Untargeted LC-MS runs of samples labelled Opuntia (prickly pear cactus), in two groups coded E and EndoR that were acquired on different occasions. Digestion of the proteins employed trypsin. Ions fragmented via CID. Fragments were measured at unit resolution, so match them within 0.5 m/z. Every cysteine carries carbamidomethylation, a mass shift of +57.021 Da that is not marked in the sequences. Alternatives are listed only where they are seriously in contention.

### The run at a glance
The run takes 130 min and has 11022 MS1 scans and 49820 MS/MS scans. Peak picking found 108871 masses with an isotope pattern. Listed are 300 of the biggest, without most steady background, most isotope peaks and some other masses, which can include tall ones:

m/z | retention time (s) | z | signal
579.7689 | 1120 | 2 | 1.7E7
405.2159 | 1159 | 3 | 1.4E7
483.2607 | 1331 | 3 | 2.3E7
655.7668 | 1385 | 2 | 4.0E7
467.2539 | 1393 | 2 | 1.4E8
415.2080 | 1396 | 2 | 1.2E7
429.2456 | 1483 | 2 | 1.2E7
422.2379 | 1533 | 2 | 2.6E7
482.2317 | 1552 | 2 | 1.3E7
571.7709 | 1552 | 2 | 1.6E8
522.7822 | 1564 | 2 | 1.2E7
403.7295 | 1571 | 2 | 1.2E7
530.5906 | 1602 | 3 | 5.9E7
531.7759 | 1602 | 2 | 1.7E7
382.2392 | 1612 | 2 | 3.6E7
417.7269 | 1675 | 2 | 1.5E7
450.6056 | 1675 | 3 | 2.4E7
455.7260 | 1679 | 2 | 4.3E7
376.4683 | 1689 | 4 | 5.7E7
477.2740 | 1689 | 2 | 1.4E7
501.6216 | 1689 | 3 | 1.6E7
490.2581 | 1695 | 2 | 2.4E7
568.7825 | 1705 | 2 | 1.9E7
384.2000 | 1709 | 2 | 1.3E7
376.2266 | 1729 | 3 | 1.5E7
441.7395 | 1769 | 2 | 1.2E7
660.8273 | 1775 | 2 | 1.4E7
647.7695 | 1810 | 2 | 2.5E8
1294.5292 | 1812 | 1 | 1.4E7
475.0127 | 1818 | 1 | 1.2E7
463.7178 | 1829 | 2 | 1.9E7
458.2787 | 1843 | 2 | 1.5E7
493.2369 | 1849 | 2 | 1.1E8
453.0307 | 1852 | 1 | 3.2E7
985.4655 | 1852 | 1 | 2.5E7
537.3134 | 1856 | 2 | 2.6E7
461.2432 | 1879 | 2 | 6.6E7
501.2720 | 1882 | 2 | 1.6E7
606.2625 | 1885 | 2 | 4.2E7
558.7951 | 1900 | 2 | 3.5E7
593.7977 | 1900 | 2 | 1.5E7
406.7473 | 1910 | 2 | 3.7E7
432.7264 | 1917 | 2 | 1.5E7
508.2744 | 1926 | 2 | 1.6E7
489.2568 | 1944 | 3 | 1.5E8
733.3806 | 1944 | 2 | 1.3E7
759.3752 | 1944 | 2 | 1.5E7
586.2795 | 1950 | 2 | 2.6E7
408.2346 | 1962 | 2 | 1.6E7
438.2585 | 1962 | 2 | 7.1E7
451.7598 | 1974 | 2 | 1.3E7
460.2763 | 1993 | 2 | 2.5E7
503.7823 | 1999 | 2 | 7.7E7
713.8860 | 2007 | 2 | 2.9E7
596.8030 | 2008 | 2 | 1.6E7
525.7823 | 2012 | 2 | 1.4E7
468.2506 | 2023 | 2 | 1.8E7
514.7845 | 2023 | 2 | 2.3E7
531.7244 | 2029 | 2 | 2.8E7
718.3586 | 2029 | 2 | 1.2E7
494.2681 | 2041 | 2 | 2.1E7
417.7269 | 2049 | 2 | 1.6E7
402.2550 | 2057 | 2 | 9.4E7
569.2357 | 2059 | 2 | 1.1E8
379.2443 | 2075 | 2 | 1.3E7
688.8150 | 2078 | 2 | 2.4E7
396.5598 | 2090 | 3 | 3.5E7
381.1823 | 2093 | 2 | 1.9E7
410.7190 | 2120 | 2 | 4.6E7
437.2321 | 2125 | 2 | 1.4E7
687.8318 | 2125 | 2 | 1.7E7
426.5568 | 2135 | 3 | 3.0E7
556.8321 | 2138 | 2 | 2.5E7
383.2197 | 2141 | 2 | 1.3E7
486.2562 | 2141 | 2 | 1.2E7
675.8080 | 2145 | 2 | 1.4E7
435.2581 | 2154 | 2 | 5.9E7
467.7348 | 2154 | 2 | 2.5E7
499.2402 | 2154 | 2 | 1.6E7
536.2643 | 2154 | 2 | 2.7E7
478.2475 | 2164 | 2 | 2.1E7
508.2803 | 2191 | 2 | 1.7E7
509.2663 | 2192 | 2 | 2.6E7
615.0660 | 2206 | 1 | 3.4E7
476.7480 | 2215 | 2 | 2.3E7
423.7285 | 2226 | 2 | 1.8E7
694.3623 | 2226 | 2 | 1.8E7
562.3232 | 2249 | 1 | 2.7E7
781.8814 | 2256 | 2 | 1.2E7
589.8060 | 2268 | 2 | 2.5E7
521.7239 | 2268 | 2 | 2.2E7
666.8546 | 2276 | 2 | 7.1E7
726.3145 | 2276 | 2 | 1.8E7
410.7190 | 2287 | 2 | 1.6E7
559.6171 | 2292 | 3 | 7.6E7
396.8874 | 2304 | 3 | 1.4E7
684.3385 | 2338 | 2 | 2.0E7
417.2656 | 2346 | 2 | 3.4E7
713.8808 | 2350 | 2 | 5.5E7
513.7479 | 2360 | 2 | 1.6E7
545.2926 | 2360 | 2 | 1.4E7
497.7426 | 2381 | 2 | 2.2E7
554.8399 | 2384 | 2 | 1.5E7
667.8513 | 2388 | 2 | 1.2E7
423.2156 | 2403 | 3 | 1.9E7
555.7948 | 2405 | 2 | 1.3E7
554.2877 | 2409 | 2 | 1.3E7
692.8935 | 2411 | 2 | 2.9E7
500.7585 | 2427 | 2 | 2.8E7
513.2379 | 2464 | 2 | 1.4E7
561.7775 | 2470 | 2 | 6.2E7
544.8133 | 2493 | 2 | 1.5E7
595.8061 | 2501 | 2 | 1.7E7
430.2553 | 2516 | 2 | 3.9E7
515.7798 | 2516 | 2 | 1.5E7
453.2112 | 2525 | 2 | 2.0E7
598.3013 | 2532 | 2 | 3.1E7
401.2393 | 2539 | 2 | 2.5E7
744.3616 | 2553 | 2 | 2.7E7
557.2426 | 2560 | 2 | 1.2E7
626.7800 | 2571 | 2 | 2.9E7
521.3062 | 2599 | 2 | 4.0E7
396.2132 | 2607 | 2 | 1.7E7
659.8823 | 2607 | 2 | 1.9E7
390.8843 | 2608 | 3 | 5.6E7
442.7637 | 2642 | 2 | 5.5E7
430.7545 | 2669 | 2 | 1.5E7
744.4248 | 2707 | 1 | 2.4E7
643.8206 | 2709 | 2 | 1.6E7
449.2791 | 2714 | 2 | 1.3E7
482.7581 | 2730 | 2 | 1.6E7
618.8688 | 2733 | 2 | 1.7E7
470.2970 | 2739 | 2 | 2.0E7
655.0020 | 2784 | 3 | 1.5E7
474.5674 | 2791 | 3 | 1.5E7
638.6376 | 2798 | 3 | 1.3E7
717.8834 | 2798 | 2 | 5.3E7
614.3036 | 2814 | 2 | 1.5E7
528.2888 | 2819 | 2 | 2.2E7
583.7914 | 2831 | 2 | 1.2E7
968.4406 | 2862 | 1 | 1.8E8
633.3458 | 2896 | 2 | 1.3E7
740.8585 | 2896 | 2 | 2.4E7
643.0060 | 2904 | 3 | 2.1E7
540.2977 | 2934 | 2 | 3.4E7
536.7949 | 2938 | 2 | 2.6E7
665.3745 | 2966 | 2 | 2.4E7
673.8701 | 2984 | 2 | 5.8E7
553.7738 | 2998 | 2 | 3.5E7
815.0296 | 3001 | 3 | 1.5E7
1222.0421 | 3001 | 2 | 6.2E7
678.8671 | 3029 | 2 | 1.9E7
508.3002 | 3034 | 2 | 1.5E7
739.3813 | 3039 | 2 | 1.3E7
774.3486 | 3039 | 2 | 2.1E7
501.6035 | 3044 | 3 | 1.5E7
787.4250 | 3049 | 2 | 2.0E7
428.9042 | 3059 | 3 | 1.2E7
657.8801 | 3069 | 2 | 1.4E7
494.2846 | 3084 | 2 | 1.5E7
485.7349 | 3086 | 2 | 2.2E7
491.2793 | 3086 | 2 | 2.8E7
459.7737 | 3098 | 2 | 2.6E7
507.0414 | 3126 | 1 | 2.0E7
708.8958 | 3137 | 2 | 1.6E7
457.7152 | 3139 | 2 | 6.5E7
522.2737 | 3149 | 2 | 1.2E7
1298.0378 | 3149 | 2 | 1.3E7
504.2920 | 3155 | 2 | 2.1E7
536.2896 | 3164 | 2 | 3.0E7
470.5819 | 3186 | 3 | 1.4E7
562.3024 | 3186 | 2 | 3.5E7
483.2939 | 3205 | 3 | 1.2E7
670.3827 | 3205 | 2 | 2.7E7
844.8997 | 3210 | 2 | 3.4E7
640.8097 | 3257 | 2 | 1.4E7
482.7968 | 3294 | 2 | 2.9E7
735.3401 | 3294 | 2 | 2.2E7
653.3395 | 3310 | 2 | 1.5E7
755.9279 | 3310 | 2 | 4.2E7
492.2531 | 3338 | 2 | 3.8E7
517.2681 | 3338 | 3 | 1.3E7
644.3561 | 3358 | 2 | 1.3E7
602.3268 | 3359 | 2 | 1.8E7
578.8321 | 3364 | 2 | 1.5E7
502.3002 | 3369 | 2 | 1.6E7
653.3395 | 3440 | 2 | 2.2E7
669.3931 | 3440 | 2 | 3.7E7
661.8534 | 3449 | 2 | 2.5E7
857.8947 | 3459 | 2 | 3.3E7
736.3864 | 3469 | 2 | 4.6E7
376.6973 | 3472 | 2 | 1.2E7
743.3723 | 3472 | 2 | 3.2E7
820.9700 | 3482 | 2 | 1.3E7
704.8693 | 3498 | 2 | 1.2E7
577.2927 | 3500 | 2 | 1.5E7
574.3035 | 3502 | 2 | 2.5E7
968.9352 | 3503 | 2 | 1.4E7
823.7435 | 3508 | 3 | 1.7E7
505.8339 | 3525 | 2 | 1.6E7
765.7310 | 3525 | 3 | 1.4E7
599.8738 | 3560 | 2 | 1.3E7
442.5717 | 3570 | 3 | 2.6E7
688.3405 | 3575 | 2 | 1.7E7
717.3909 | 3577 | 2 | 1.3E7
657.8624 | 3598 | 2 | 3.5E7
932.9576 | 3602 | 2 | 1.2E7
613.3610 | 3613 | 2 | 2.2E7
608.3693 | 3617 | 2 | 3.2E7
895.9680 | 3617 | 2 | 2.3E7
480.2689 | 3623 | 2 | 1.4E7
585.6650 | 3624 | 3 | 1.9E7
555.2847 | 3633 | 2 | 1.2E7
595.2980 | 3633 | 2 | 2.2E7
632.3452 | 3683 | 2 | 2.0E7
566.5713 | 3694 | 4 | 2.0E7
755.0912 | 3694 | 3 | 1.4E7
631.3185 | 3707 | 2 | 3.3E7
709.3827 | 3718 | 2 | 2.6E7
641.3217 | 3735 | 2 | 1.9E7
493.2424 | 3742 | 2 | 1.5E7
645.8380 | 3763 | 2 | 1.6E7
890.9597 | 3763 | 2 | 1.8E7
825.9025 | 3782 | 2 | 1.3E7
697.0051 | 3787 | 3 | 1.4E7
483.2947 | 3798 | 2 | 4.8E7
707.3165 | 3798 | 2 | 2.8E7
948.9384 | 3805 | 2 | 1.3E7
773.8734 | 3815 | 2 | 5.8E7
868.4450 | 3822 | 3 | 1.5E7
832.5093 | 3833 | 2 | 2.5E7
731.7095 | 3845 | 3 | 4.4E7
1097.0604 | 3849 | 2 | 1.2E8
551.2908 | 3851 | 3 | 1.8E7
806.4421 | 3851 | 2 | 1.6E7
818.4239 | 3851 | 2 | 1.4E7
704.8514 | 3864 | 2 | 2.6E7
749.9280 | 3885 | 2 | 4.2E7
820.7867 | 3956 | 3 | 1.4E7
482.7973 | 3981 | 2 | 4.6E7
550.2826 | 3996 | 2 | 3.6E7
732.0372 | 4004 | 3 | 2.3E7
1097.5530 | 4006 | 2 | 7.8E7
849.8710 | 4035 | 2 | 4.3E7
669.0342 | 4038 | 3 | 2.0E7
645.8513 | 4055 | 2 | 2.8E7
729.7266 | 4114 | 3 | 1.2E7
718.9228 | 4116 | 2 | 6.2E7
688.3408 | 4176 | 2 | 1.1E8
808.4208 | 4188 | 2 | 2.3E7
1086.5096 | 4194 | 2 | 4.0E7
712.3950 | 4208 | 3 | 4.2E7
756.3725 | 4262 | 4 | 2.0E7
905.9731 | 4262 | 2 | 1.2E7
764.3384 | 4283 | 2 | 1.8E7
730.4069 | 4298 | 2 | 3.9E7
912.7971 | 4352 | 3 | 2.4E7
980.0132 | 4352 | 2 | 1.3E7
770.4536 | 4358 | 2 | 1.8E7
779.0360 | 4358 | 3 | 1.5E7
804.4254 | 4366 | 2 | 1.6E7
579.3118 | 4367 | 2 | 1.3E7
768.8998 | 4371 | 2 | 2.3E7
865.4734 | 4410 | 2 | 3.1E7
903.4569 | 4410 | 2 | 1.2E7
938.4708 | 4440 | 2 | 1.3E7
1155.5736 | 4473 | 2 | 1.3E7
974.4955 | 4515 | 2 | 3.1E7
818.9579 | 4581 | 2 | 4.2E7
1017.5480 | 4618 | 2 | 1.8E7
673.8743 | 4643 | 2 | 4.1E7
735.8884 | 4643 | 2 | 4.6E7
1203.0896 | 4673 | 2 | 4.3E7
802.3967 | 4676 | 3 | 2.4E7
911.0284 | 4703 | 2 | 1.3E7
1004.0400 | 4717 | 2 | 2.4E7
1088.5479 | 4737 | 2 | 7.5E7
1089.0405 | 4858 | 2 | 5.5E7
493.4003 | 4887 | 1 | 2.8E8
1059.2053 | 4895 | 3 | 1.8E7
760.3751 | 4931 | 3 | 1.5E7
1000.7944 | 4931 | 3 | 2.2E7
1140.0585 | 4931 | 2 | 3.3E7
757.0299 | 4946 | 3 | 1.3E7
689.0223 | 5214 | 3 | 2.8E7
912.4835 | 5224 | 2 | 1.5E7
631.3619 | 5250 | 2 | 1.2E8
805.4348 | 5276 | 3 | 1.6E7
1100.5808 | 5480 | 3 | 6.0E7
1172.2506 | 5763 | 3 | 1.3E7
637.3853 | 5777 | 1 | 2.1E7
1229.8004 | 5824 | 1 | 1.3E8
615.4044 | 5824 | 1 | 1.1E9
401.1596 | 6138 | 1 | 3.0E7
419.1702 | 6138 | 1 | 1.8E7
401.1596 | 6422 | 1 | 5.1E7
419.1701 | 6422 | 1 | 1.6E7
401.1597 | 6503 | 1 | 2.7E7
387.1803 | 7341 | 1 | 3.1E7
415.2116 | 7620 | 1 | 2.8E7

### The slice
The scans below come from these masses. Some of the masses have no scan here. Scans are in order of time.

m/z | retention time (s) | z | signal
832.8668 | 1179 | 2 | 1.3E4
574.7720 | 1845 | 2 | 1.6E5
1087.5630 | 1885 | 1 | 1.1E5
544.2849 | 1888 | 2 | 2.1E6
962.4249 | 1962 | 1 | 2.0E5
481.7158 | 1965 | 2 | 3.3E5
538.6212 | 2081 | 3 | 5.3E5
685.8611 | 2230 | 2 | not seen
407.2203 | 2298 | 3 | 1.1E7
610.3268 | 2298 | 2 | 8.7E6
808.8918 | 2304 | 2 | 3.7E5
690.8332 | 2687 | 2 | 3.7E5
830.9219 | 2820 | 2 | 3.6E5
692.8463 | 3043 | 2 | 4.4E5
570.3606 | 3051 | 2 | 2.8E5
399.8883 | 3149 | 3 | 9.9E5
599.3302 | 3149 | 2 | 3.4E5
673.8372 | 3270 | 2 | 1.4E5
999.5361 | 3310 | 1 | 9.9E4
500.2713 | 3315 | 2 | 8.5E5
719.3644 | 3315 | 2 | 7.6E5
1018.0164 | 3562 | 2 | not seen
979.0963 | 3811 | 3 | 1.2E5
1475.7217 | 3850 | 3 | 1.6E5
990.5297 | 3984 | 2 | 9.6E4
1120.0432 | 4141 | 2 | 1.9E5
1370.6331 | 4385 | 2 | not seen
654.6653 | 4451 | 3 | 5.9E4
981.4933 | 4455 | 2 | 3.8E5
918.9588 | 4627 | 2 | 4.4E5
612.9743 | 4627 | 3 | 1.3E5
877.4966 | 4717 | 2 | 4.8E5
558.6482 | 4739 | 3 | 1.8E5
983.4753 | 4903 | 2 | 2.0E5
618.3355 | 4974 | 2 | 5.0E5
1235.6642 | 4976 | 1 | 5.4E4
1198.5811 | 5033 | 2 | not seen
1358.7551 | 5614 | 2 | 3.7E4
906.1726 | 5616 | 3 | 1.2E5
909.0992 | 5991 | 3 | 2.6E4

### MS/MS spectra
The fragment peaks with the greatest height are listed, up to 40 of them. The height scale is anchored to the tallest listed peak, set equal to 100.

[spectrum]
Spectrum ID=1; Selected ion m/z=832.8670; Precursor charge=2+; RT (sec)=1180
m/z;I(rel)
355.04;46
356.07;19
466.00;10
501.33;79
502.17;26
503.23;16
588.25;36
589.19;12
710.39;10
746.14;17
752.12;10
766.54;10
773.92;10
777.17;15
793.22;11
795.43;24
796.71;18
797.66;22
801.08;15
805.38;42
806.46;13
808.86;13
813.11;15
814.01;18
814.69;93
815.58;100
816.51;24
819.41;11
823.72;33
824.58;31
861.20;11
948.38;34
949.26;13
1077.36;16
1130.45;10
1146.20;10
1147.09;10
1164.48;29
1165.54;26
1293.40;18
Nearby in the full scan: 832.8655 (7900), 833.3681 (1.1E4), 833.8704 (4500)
Proposed peptide: QGVSESESDSASPEQK
Estimated probability: 99%
Assignments: 355.04 [b(4)-NH3] | 501.33 [y(4) or b(5)] | 588.25 [y(5) or b(6)] | 746.14 [y(7)] | 823.72 [parent-H2O 2+] | 861.20 [y(8)] | 948.38 [y(9)] | 949.26 [y(9) isotope] | 1077.36 [y(10) or b(11)] | 1164.48 [y(11) or b(12)] | 1293.40 [y(12)]

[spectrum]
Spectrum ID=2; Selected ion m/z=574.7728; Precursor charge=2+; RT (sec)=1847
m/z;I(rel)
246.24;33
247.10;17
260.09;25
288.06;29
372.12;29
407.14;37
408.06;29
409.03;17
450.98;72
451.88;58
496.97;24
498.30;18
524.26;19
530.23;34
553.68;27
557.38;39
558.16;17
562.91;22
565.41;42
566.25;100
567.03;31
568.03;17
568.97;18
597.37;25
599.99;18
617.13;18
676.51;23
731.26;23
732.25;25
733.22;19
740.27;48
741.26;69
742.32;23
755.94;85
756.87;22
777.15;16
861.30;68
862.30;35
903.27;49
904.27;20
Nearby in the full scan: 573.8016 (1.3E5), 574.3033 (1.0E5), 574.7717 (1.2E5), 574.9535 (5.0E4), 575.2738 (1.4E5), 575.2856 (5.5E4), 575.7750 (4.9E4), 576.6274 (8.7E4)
Proposed peptide: TWESFHDVK
Estimated probability: 70%
Assignments: 246.24 [y(2)] | 260.09 [a(2)] | 288.06 [b(2)] | 498.30 [y(4)] | 524.26 [y(8) 2+] | 565.41 [parent-H2O 2+] | 732.25 [y(6)] | 861.30 [y(7)] | 862.30 [y(7) isotope] | 903.27 [b(7)] | 904.27 [b(7) isotope]

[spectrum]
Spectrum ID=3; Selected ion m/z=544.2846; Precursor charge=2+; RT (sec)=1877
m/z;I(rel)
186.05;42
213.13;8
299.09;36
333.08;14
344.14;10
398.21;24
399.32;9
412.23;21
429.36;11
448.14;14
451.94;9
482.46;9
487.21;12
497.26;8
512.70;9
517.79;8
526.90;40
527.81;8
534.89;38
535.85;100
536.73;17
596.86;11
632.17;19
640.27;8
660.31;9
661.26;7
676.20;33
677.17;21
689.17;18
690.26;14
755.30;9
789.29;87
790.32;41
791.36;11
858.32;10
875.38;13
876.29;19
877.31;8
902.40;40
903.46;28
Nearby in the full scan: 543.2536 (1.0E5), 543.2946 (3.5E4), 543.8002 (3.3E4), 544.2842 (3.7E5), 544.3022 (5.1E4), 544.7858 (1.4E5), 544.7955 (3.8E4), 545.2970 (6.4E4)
Proposed peptide: GQILEVDGEK
Estimated probability: 98%
Assignments: 186.05 [b(2)] | 299.09 [b(3)] | 333.08 [y(3)] | 412.23 [b(4)] | 448.14 [y(4)] | 451.94 [y(8) 2+] | 534.89 [parent-H2O 2+] | 640.27 [b(6)] | 676.20 [y(6)] | 755.30 [b(7)] | 789.29 [y(7)] | 790.32 [y(7) isotope] | 902.40 [y(8)] | 903.46 [y(8) isotope]

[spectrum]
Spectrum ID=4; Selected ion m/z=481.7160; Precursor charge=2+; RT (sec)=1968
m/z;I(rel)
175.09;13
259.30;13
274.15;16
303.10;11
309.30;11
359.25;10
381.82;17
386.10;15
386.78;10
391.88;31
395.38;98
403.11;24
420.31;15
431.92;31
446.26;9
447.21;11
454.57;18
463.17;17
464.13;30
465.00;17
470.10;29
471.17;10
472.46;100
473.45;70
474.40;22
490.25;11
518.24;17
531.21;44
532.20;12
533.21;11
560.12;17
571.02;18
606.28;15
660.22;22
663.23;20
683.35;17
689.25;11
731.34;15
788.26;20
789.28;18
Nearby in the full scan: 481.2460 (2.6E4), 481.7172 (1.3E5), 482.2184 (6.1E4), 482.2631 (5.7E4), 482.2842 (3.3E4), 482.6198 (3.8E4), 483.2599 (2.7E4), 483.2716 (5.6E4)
Proposed peptide: (+42.01)-MEEGAEVR
Estimated probability: 99%
Assignments: 175.09 [y(1)] | 274.15 [y(2)] | 303.10 [b(2)] | 386.10 [y(3)-NH3 or y(7)-H2O 2+] | 395.38 [y(7) 2+] | 403.11 [y(3)] | 431.92 [b(3)] | 472.46 [parent-H2O 2+] | 531.21 [y(5)] | 532.20 [y(5) isotope] | 560.12 [b(5)] | 660.22 [y(6)] | 689.25 [b(6)] | 788.26 [b(7)] | 789.28 [y(7)]

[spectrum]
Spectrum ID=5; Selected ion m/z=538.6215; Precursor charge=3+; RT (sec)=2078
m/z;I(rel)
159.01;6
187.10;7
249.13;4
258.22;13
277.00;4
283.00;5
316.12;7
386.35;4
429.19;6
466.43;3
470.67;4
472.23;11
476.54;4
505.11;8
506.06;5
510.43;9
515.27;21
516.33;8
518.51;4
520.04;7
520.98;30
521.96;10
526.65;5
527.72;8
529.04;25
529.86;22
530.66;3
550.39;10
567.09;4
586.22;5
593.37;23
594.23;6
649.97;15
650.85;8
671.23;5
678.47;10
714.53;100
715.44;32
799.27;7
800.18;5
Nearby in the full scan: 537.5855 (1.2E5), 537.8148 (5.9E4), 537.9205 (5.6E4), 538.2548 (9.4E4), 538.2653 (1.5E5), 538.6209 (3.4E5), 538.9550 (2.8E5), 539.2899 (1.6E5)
Proposed peptide: SVEILEGDGKAPGSVR
Estimated probability: 99%
Assignments: 159.01 [a(2)] | 187.10 [b(2)] | 258.22 [y(5) 2+ or y(8) 3+] | 316.12 [b(3)] | 386.35 [y(8) 2+] | 429.19 [b(4)] | 472.23 [y(10) 2+] | 515.27 [y(5)] | 516.33 [y(5) isotope] | 527.72 [y(11)-H2O 2+] | 550.39 [b(11) 2+] | 586.22 [y(6)] | 593.37 [y(12) 2+] | 649.97 [y(13) 2+] | 714.53 [y(14) 2+ or y(7)]

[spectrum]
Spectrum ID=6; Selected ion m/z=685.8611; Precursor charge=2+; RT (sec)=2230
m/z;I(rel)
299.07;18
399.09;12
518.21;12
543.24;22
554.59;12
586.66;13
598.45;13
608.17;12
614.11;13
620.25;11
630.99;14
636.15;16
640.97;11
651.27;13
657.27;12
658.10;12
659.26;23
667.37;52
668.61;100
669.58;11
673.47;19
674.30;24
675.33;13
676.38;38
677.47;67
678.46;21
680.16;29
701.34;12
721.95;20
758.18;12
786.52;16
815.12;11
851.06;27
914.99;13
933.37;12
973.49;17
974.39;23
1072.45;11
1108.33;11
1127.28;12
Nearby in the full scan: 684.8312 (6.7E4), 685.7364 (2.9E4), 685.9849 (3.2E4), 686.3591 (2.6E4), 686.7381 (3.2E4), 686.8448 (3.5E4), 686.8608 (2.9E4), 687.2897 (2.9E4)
Proposed peptide: AQVVSEVDVEAPK
Estimated probability: 99%
Assignments: 299.07 [b(3)] | 543.24 [y(5)] | 614.11 [b(6)] | 658.10 [y(6)] | 676.38 [parent-H2O 2+] | 973.49 [y(9)] | 1072.45 [y(10)]

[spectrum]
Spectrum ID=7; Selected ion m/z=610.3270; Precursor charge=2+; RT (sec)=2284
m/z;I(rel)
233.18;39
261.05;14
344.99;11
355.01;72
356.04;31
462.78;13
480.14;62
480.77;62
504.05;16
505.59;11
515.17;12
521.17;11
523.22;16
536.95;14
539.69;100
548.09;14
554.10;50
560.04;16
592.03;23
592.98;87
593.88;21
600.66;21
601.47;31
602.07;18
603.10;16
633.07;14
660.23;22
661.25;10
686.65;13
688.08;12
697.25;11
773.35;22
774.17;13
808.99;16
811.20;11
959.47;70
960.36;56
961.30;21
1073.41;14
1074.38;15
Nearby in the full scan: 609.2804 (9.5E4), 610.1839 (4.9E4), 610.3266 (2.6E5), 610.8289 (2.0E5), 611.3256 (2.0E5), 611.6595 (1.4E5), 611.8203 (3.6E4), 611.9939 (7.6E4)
Proposed peptide: FIGELHNYVK
Estimated probability: 99%
Assignments: 233.18 [a(2)] | 261.05 [b(2)] | 480.14 [y(8) 2+] | 523.22 [y(4)] | 536.95 [y(9) 2+] | 601.47 [parent-H2O 2+] | 660.23 [y(5)] | 661.25 [y(5) isotope] | 697.25 [b(6)] | 773.35 [y(6)] | 774.17 [y(6) isotope] | 811.20 [b(7)] | 959.47 [y(8)] | 1073.41 [b(9)]

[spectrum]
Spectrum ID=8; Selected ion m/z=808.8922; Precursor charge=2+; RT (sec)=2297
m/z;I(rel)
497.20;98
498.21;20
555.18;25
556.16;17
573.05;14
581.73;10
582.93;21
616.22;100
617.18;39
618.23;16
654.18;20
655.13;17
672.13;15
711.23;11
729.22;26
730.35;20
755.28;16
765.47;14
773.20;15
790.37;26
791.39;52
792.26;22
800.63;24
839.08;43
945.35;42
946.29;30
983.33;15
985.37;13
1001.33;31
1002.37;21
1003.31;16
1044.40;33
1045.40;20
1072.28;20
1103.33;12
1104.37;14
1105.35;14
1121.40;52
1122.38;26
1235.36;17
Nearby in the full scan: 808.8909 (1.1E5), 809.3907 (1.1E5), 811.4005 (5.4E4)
Proposed peptide: EETNVVSELPESQR
Estimated probability: 90%
Assignments: 555.18 [b(5)-H2O] | 573.05 [b(5)] | 616.22 [y(5)] | 617.18 [y(5) isotope] | 654.18 [b(6)-H2O] | 672.13 [b(6)] | 711.23 [y(6)-H2O] | 729.22 [y(6)] | 945.35 [y(8)] | 946.29 [y(8) isotope] | 983.33 [b(9)-H2O] | 1001.33 [b(9)] | 1002.37 [b(9) isotope] | 1044.40 [y(9)] | 1045.40 [y(9) isotope]

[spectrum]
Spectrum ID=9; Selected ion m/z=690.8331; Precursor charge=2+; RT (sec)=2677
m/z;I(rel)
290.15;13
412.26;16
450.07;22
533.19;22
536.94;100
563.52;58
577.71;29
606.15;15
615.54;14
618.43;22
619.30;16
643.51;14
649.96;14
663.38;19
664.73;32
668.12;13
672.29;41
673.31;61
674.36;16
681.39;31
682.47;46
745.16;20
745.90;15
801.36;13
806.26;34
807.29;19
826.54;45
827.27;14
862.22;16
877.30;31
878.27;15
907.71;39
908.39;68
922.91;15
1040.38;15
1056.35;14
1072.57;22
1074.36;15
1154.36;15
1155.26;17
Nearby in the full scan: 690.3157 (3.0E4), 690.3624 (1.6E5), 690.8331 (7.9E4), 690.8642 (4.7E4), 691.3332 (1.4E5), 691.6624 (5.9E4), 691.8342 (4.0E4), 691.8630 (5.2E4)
Proposed peptide: ILNYANELCDR
Estimated probability: 99%
Assignments: 290.15 [y(2)] | 450.07 [y(3)] | 577.71 [y(9) 2+] | 672.29 [b(6)-NH3] | 681.39 [parent-H2O 2+] | 801.36 [b(7)-NH3] | 806.26 [y(6)] | 807.29 [y(6) isotope] | 877.30 [y(7)] | 878.27 [y(7) isotope] | 1040.38 [y(8)] | 1074.36 [b(9)-NH3] | 1154.36 [y(9)]

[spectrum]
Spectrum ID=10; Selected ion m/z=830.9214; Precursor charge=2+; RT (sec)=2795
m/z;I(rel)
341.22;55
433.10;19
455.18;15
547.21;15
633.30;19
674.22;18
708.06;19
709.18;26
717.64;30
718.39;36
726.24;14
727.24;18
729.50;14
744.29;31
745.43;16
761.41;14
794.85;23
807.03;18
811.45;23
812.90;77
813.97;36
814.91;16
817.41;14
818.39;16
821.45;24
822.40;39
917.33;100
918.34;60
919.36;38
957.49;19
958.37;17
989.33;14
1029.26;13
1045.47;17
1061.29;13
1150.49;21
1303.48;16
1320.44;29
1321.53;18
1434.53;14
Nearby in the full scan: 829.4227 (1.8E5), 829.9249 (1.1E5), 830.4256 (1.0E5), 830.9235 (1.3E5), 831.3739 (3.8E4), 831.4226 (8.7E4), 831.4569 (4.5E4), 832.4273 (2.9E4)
Proposed peptide: LLSSTNQPSFMNPPK
Estimated probability: 90%
Assignments: 341.22 [y(3)] | 455.18 [y(4)] | 674.22 [y(12) 2+] | 717.64 [y(13) 2+] | 726.24 [b(7)-H2O] | 727.24 [b(7)-NH3] | 744.29 [b(7)] | 745.43 [b(7) isotope] | 917.33 [y(8)] | 918.34 [y(8) isotope] | 1045.47 [y(9)] | 1303.48 [b(12)-NH3] | 1320.44 [b(12)] | 1321.53 [b(12) isotope] | 1434.53 [y(13)]

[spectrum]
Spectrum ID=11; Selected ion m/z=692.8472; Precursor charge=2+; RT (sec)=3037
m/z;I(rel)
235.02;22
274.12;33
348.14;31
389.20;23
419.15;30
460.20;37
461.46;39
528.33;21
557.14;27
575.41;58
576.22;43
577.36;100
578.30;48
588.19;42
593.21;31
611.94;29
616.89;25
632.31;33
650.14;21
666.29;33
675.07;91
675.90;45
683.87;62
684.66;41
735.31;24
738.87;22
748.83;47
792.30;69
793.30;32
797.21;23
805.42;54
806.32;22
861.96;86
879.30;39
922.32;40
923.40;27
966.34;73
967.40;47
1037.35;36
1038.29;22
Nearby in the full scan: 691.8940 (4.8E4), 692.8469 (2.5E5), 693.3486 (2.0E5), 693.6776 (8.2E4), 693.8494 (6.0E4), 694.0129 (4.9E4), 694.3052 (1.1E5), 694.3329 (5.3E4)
Proposed peptide: SFLASSGFQADVR
Estimated probability: 99%
Assignments: 235.02 [b(2)] | 274.12 [y(2)] | 348.14 [b(3)] | 389.20 [y(3)] | 419.15 [b(4)] | 460.20 [y(4)] | 588.19 [y(5)] | 593.21 [b(6)] | 650.14 [b(7)] | 683.87 [parent-H2O 2+] | 735.31 [y(6)] | 792.30 [y(7)] | 793.30 [y(7) isotope] | 797.21 [b(8)] | 879.30 [y(8)] | 966.34 [y(9)] | 967.40 [y(9) isotope] | 1037.35 [y(10)] | 1038.29 [y(10) isotope]

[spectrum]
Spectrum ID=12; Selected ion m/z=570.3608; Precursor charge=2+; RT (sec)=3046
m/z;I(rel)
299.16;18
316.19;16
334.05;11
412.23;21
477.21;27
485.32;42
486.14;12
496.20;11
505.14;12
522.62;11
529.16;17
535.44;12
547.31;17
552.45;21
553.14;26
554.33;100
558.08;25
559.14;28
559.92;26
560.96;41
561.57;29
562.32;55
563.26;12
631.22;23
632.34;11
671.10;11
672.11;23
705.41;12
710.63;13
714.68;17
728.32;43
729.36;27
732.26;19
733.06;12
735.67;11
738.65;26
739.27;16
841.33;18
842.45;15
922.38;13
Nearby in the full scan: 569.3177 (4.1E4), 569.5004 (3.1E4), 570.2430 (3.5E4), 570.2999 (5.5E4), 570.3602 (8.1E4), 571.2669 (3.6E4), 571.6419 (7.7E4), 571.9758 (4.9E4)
Proposed peptide: AVQLGLQVIAK
Estimated probability: 99%
Assignments: 299.16 [b(3)] | 412.23 [b(4)] | 485.32 [y(9) 2+] | 558.08 [y(5)] | 560.96 [parent-H2O 2+] | 562.32 [parent-NH3 2+] | 728.32 [y(7)] | 841.33 [y(8)] | 922.38 [b(9)]

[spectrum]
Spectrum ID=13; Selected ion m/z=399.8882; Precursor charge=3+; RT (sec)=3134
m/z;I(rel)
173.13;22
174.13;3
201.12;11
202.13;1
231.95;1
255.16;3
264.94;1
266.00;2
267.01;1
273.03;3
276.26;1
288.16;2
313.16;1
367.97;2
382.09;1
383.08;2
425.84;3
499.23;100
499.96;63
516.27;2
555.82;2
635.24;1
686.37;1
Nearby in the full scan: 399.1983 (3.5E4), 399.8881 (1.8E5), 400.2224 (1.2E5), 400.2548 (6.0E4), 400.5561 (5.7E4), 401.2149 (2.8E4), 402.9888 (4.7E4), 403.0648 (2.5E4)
Proposed peptide: SLFDAIFKTVG
Estimated probability: 99%
Assignments: 173.13 [a(2)] | 201.12 [b(2)] | 425.84 [y(8) 2+] | 499.23 [y(9) 2+]

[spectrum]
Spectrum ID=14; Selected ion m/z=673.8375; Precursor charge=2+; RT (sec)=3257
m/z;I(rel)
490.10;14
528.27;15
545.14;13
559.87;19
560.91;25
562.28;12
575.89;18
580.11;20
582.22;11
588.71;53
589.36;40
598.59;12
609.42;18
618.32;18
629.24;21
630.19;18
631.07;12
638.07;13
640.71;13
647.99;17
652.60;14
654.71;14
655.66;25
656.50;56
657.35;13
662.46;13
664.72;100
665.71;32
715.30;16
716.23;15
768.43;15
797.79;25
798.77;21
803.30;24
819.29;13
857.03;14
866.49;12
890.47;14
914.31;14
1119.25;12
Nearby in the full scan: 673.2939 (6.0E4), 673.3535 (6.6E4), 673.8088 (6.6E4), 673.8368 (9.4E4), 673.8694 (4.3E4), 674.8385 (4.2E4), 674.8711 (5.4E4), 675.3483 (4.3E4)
Proposed peptide: DIDLATEVVEDK
Estimated probability: 99%
Assignments: 490.10 [y(4)] | 528.27 [b(5)] | 559.87 [y(10) 2+] | 589.36 [y(5)] | 629.24 [b(6)] | 664.72 [parent-H2O 2+] | 819.29 [y(7)] | 890.47 [y(8)]

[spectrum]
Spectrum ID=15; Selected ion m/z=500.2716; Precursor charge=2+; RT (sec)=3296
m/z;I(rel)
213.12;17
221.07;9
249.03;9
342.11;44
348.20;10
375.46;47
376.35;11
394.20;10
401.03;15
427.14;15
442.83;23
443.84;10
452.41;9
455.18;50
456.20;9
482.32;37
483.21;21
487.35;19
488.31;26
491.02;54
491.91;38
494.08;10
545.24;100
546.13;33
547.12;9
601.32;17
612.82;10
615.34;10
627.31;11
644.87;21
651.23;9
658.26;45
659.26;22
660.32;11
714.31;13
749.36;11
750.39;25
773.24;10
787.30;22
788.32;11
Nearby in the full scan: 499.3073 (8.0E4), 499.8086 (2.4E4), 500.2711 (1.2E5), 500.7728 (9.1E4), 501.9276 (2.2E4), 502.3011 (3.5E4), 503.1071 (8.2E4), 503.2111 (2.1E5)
Proposed peptide: DPEIGDLLK
Estimated probability: 99%
Assignments: 213.12 [b(2)] | 342.11 [b(3)] | 394.20 [y(7) 2+] | 442.83 [y(8) 2+] | 455.18 [b(4)] | 456.20 [b(4) isotope] | 488.31 [y(4)] | 491.02 [parent-H2O 2+] | 545.24 [y(5)] | 546.13 [y(5) isotope] | 627.31 [b(6)] | 658.26 [y(6)] | 659.26 [y(6) isotope] | 787.30 [y(7)] | 788.32 [y(7) isotope]

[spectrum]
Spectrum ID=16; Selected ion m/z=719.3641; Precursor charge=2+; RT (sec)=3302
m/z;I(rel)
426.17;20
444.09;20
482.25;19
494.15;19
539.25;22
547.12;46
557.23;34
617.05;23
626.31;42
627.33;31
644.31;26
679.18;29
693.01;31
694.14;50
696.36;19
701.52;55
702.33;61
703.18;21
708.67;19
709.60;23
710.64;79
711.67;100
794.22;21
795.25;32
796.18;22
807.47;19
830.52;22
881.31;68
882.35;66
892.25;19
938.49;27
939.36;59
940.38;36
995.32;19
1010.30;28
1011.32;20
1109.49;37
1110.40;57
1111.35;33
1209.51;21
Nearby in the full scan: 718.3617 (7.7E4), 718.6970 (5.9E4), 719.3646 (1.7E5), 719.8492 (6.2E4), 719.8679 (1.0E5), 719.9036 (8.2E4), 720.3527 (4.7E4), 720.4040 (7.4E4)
Proposed peptide: ASGIDLSDANTVFK
Estimated probability: 99%
Assignments: 426.17 [b(5)-H2O] | 444.09 [b(5)] | 494.15 [y(4)] | 539.25 [b(6)-H2O] | 557.23 [b(6)] | 626.31 [b(7)-H2O] | 644.31 [b(7)] | 679.18 [y(6)] | 710.64 [parent-H2O 2+] | 794.22 [y(7)] | 881.31 [y(8)] | 1109.49 [y(10)]

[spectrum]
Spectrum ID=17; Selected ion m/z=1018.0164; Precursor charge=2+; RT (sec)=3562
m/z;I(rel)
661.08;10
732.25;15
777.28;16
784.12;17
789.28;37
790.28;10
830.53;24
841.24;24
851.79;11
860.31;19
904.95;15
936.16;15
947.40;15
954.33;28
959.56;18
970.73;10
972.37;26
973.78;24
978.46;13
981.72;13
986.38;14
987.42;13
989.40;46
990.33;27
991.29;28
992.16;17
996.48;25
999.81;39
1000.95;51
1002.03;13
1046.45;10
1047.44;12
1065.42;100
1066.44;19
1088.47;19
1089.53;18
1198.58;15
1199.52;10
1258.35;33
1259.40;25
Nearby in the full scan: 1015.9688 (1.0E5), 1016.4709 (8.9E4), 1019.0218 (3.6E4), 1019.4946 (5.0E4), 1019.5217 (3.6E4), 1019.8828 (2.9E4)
Proposed peptide: AYVTENVGLVEAGCVNLAR
Estimated probability: 90%
Assignments: 732.25 [y(6)] | 777.28 [b(7)] | 789.28 [y(7)] | 790.28 [y(7) isotope] | 860.31 [y(8)] | 947.40 [b(9)] | 972.37 [y(9)-NH3] | 989.40 [y(9)] | 990.33 [y(9) isotope] | 1046.45 [b(10)] | 1088.47 [y(10)]

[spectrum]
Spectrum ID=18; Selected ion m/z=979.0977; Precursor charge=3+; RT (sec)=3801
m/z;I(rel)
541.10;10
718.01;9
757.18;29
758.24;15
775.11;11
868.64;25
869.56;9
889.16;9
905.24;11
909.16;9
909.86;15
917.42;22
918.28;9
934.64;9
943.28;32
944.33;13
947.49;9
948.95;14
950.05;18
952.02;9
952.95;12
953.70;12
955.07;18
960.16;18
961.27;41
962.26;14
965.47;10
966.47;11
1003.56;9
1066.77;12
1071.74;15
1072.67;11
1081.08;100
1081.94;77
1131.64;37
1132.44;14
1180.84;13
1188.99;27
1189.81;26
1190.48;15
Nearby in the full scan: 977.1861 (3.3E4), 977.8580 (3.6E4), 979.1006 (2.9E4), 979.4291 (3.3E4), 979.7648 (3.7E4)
Proposed peptide: EGEGWDTPDN(+0.98)GDEVEVHYTGTLLDGTK
Estimated probability: 80%
Assignments: 541.10 [b(5)-H2O] | 757.18 [b(7)-H2O] | 758.24 [b(7)-H2O isotope] | 775.11 [b(7)] | 889.16 [y(16) 2+] | 917.42 [y(17) 2+ or y(25) 3+] | 934.64 [b(17) 2+] | 1066.77 [b(19) 2+] | 1081.08 [y(20) 2+] | 1131.64 [y(21) 2+] | 1188.99 [y(22) 2+]

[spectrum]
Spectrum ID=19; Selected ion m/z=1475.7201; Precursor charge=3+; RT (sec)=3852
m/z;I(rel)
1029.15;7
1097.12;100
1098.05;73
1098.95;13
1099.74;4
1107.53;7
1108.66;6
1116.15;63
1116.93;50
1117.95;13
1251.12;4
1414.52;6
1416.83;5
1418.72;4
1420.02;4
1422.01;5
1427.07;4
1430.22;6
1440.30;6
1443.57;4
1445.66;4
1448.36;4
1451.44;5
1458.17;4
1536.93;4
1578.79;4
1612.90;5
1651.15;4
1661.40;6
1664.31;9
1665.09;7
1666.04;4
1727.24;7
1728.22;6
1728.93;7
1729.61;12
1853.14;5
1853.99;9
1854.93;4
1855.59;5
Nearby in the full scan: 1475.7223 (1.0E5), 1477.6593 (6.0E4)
Proposed peptide: unassigned

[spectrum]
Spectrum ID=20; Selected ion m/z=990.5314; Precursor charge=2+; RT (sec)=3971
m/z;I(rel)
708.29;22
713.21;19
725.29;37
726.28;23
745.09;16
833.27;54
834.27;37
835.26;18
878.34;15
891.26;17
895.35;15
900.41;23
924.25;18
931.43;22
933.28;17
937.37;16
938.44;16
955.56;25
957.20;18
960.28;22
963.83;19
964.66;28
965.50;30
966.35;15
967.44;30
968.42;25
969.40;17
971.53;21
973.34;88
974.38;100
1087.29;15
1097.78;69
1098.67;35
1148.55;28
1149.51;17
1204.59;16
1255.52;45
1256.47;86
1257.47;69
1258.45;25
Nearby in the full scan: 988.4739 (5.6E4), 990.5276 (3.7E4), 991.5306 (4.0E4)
Proposed peptide: GQVQQAIPLLVGCPACLR
Estimated probability: 60%
Assignments: 708.29 [b(7)-NH3] | 725.29 [b(7)] | 833.27 [y(7)] | 834.27 [y(7) isotope] | 1204.59 [b(12)] | 1255.52 [y(11)]

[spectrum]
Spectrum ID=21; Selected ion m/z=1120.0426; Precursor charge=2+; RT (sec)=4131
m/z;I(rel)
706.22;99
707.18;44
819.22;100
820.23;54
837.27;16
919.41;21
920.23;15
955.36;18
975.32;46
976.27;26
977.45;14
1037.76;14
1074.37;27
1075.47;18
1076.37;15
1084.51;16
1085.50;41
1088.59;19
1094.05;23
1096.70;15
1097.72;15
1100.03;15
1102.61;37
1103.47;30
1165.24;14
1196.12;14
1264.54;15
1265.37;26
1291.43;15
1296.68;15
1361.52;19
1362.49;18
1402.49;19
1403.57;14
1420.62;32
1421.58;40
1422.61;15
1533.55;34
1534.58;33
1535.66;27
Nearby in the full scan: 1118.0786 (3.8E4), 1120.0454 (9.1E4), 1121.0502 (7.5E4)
Proposed peptide: TSDNVVYVASEVGVLPMDESK
Estimated probability: 90%
Assignments: 706.22 [y(6)] | 707.18 [y(6) isotope] | 819.22 [y(7)] | 820.23 [y(7) isotope] | 975.32 [y(9)] | 976.27 [y(9) isotope] | 1074.37 [y(10)] | 1075.47 [y(10) isotope] | 1264.54 [b(12)] | 1361.52 [y(13)] | 1362.49 [y(13) isotope] | 1402.49 [b(14)-H2O] | 1420.62 [b(14)] | 1533.55 [b(15)] | 1534.58 [b(15) isotope]

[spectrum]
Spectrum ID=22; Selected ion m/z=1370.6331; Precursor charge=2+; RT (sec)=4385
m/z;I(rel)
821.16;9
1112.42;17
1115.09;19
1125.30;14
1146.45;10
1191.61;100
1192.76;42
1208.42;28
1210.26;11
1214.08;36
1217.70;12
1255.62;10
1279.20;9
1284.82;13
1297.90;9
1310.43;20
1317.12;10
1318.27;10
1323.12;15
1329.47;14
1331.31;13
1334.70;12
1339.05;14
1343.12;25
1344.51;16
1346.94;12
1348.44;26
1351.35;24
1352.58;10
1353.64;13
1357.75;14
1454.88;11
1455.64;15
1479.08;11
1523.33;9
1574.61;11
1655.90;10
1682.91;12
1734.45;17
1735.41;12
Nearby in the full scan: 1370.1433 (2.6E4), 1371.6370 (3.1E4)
Proposed peptide: none found

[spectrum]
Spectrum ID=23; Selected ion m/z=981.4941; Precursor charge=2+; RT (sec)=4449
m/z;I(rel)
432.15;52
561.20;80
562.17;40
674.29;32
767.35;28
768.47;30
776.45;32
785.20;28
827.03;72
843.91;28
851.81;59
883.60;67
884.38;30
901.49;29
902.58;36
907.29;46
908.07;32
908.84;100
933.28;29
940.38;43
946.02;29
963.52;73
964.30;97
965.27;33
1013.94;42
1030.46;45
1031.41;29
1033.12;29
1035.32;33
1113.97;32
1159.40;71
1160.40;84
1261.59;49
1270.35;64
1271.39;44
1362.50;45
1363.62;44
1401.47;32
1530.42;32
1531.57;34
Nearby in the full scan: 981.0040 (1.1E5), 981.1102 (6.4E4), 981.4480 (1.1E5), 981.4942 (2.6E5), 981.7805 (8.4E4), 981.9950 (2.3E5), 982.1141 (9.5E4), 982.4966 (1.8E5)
Proposed peptide: AAQASTSSVEENLLEWVK
Estimated probability: 90%
Assignments: 432.15 [y(3)] | 561.20 [y(4)] | 562.17 [y(4) isotope] | 674.29 [y(5)] | 767.35 [y(13) 2+] | 785.20 [b(9)-H2O] | 901.49 [y(7)] | 946.02 [y(17) 2+] | 1030.46 [y(8)] | 1031.41 [y(8) isotope] | 1159.40 [y(9)] | 1401.47 [b(14)]

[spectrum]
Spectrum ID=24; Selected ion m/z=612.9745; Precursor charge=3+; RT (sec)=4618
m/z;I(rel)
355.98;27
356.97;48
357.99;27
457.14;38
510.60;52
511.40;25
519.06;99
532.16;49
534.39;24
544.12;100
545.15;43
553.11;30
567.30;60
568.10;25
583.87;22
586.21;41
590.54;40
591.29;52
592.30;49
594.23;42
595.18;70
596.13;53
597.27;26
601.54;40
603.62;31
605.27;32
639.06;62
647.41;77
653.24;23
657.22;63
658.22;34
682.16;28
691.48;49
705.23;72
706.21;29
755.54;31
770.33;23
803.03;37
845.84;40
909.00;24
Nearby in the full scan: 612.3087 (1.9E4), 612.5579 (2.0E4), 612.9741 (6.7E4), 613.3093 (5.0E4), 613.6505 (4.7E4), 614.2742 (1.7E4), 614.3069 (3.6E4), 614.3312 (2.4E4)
Proposed peptide: TMAYSVIDGELISFYK
Estimated probability: 90%
Assignments: 457.14 [y(3)] | 534.39 [b(10) 2+] | 544.12 [y(4)] | 545.15 [y(4) isotope] | 583.87 [y(10)-H2O 2+] | 590.54 [b(11) 2+] | 647.41 [b(12) 2+] | 653.24 [b(6)] | 657.22 [y(5)] | 658.22 [y(5) isotope] | 770.33 [y(6)] | 803.03 [y(14) 2+] | 845.84 [b(15) 2+]

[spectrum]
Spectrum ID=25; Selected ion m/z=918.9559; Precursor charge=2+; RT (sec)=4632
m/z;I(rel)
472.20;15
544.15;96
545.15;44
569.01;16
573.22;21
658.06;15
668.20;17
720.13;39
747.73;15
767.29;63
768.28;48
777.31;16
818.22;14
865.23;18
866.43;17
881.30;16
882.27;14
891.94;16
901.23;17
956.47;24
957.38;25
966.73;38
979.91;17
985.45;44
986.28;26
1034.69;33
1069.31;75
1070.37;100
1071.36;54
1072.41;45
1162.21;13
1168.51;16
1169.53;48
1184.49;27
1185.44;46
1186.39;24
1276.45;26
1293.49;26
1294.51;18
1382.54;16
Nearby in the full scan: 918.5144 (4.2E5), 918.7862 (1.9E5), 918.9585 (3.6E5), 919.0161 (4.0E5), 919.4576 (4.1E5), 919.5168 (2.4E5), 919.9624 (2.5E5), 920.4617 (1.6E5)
Proposed peptide: TMAYSVIDGELISFYK
Estimated probability: 90%
Assignments: 544.15 [y(4)] | 545.15 [y(4) isotope] | 767.29 [y(13) 2+] | 881.30 [b(8)] | 956.47 [y(8)] | 1184.49 [y(10)] | 1293.49 [b(12)] | 1294.51 [b(12) isotope]

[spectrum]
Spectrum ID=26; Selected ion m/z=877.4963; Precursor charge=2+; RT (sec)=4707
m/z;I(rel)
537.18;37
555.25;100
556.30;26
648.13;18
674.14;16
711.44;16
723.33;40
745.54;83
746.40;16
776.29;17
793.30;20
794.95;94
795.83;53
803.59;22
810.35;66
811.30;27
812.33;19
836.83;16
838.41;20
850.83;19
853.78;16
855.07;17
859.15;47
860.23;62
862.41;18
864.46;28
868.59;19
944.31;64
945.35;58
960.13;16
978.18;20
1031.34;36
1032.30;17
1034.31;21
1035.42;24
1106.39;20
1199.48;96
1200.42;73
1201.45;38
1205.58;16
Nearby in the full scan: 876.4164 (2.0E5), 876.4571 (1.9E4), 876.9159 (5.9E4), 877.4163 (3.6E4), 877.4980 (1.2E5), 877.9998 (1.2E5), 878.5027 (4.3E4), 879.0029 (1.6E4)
Proposed peptide: VIATGLPASPGAAVGQVVF
Estimated probability: 90%
Assignments: 537.18 [b(6)-H2O] | 555.25 [b(6)] | 556.30 [b(6) isotope] | 648.13 [y(6)] | 723.33 [b(8)] | 810.35 [b(9)] | 811.30 [b(9) isotope] | 868.59 [parent-H2O 2+] | 944.31 [y(10)] | 1031.34 [y(11)] | 1032.30 [y(11) isotope] | 1035.42 [b(12)] | 1106.39 [b(13)] | 1199.48 [y(13)] | 1200.42 [y(13) isotope] | 1205.58 [b(14)]

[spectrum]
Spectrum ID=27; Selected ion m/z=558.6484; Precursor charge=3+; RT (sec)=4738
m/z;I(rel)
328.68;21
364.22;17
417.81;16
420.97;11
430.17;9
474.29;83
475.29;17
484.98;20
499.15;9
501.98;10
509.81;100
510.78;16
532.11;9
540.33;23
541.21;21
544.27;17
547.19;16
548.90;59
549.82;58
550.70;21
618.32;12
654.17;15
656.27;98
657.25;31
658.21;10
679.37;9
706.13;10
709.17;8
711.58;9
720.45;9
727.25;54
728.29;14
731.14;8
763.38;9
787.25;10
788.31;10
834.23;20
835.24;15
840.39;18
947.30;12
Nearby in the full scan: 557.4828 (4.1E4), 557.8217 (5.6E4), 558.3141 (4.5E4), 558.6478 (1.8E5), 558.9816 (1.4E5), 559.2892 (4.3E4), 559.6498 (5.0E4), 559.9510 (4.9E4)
Proposed peptide: YAMLGAVGAIAPEILGK
Estimated probability: 75%
Could also be: FAM(+15.99)LGAVGAIAPEILGK, probability 15%
The evidence is split between these peptides.
Assignments (first sequence): 328.68 [y(6) 2+] | 364.22 [y(7) 2+] | 417.81 [b(9) 2+] | 430.17 [y(4)] | 474.29 [b(10) 2+] | 484.98 [y(10) 2+] | 509.81 [b(11) 2+] | 656.27 [y(6)] | 657.25 [y(6) isotope] | 679.37 [b(14) 2+] | 706.13 [b(7)] | 720.45 [y(15) 2+] | 727.25 [y(7)] | 728.29 [y(7) isotope] | 834.23 [b(9)] | 840.39 [y(8)] | 947.30 [b(10)]

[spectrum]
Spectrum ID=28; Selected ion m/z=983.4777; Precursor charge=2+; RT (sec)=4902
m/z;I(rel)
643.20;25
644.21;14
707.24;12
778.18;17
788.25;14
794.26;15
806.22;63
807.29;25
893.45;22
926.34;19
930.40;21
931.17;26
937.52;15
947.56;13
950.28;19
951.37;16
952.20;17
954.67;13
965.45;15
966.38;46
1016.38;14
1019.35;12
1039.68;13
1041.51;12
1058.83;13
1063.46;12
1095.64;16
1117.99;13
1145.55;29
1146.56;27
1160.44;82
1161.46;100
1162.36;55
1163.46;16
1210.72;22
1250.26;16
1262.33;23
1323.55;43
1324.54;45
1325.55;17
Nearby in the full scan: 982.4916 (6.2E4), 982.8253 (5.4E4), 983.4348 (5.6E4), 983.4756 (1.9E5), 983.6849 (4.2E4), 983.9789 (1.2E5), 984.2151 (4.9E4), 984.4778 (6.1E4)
Proposed peptide: N(+0.98)GIDEIYPLGPLSEYER
Estimated probability: 75%
Assignments: 643.20 [b(6)] | 778.18 [a(7) or y(6)-H2O] | 788.25 [b(7)-H2O] | 806.22 [b(7)] | 807.29 [b(7) isotope] | 893.45 [y(7)] | 950.28 [y(8)] | 1016.38 [b(9)] | 1063.46 [y(9)] | 1160.44 [y(10)] | 1323.55 [y(11)]

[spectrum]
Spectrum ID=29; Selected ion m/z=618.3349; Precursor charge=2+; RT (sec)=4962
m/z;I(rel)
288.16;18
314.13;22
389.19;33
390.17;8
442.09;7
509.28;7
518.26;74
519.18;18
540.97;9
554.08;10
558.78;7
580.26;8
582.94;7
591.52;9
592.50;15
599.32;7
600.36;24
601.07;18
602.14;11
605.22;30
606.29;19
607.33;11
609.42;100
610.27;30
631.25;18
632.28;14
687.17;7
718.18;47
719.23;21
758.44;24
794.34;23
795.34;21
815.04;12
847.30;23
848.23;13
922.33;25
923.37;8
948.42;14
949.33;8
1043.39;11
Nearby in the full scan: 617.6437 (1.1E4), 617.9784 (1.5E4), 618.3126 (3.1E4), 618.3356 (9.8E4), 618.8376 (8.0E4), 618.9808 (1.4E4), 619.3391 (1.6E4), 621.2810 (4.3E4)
Proposed peptide: (+42.01)-SALQYLETLR
Estimated probability: 99%
Assignments: 288.16 [y(2)] | 314.13 [b(3)] | 389.19 [y(3)] | 390.17 [y(3) isotope] | 442.09 [b(4)] | 509.28 [y(8)-H2O 2+] | 518.26 [y(4)] | 519.18 [y(4) isotope] | 605.22 [b(5)] | 609.42 [parent-H2O 2+] | 631.25 [y(5)] | 718.18 [b(6)] | 719.23 [b(6) isotope] | 794.34 [y(6)] | 847.30 [b(7)] | 848.23 [b(7) isotope] | 922.33 [y(7)] | 923.37 [y(7) isotope] | 948.42 [b(8)] | 949.33 [b(8) isotope] | 1043.39 [b(9)-H2O]

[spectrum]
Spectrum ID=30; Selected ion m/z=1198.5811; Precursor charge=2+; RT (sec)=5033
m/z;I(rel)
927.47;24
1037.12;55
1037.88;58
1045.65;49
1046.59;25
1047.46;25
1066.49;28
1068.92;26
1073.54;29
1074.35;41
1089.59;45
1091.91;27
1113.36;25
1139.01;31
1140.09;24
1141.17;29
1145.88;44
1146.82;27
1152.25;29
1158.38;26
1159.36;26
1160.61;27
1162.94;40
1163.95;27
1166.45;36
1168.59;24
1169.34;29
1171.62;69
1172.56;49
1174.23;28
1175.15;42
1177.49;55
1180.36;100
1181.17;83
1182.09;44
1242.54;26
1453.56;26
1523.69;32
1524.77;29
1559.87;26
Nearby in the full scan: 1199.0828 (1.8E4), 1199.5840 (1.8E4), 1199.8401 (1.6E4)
Proposed peptide: NVAAGMTGGLAYMLDEDDTLIPK selected as M+1
Estimated probability: 60%
Assignments: 1045.65 [y(9)] | 1046.59 [y(9) isotope] | 1141.17 [y(22) 2+] | 1158.38 [y(10)] | 1523.69 [y(13)] | 1524.77 [y(13) isotope]

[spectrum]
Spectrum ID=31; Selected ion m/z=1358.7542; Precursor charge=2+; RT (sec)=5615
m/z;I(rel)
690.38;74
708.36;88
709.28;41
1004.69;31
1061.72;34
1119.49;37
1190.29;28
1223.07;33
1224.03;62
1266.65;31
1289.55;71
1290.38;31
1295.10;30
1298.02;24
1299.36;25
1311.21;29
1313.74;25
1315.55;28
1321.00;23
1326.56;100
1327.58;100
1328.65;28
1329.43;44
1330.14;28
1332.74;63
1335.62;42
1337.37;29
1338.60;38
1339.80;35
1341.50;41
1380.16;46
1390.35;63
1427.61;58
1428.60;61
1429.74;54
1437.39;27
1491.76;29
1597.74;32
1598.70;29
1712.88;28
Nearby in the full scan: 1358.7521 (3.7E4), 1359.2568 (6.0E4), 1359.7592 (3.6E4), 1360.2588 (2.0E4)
Proposed peptide: SPSPLLLPAQDAVTPLSELEAIDLVK
Estimated probability: 90%
Assignments: 708.36 [b(7)] | 709.28 [b(7) isotope] | 1061.72 [y(20) 2+] | 1119.49 [b(11)] | 1223.07 [y(23) 2+] | 1266.65 [y(24) 2+] | 1289.55 [b(13)] | 1290.38 [b(13) isotope] | 1315.55 [y(25) 2+] | 1326.56 [y(12)] | 1327.58 [y(12) isotope] | 1427.61 [y(13)] | 1428.60 [y(13) isotope] | 1597.74 [y(15)] | 1598.70 [y(15) isotope] | 1712.88 [y(16)]

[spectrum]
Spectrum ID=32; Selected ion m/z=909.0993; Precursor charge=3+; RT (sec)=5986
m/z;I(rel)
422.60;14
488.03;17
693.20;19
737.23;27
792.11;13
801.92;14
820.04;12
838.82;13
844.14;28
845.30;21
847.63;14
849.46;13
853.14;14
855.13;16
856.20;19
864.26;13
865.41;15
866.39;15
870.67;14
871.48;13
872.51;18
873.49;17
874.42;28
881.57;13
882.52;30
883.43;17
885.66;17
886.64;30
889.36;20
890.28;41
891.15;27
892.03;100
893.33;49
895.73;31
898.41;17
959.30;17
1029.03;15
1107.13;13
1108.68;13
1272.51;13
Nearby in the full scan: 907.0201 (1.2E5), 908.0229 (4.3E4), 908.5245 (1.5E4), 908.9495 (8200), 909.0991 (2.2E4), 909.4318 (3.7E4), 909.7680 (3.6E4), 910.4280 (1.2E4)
Proposed peptide: TTEFNPENILIEAFFDPVCPDTR
Estimated probability: 60%
Assignments: 422.60 [y(7) 2+] | 488.03 [y(4)] | 737.23 [b(13) 2+] | 844.14 [y(7)] | 959.30 [y(8)] | 1272.51 [b(11)]

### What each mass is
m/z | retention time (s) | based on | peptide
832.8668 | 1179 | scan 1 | QGVSESESDSASPEQK
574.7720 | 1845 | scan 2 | TWESFHDVK (uncertain)
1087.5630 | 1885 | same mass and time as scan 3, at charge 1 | GQILEVDGEK
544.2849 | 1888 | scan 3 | GQILEVDGEK
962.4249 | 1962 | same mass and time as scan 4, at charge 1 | (+42.01)-MEEGAEVR
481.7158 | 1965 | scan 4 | (+42.01)-MEEGAEVR
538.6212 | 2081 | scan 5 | SVEILEGDGKAPGSVR
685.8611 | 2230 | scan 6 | AQVVSEVDVEAPK
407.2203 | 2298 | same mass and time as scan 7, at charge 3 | FIGELHNYVK
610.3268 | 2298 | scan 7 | FIGELHNYVK
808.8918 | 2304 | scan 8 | EETNVVSELPESQR
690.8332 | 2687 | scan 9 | ILNYANELCDR
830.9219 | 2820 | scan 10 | LLSSTNQPSFMNPPK
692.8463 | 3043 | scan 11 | SFLASSGFQADVR
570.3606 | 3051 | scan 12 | AVQLGLQVIAK
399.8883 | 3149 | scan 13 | SLFDAIFKTVG
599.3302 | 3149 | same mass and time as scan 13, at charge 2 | SLFDAIFKTVG
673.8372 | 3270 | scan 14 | DIDLATEVVEDK
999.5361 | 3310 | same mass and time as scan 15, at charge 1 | DPEIGDLLK
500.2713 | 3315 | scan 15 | DPEIGDLLK
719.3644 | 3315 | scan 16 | ASGIDLSDANTVFK
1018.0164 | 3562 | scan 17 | AYVTENVGLVEAGCVNLAR
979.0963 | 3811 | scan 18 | EGEGWDTPDN(+0.98)GDEVEVHYTGTLLDGTK (uncertain)
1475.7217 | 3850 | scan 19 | not assigned
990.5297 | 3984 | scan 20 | GQVQQAIPLLVGCPACLR (uncertain)
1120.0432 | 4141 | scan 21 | TSDNVVYVASEVGVLPMDESK
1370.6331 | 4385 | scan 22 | not assigned
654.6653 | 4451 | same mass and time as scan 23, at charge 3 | AAQASTSSVEENLLEWVK
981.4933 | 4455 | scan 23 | AAQASTSSVEENLLEWVK
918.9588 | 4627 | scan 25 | TMAYSVIDGELISFYK
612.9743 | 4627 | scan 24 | TMAYSVIDGELISFYK
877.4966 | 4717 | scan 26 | VIATGLPASPGAAVGQVVF
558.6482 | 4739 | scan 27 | YAMLGAVGAIAPEILGK (uncertain)
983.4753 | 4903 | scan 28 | N(+0.98)GIDEIYPLGPLSEYER (uncertain)
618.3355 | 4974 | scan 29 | (+42.01)-SALQYLETLR
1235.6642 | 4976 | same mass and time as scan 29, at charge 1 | (+42.01)-SALQYLETLR
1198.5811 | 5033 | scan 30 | NVAAGMTGGLAYMLDEDDTLIPK selected as M+1 (uncertain)
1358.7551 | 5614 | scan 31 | SPSPLLLPAQDAVTPLSELEAIDLVK
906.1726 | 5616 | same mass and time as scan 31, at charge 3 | SPSPLLLPAQDAVTPLSELEAIDLVK
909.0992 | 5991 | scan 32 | TTEFNPENILIEAFFDPVCPDTR (uncertain)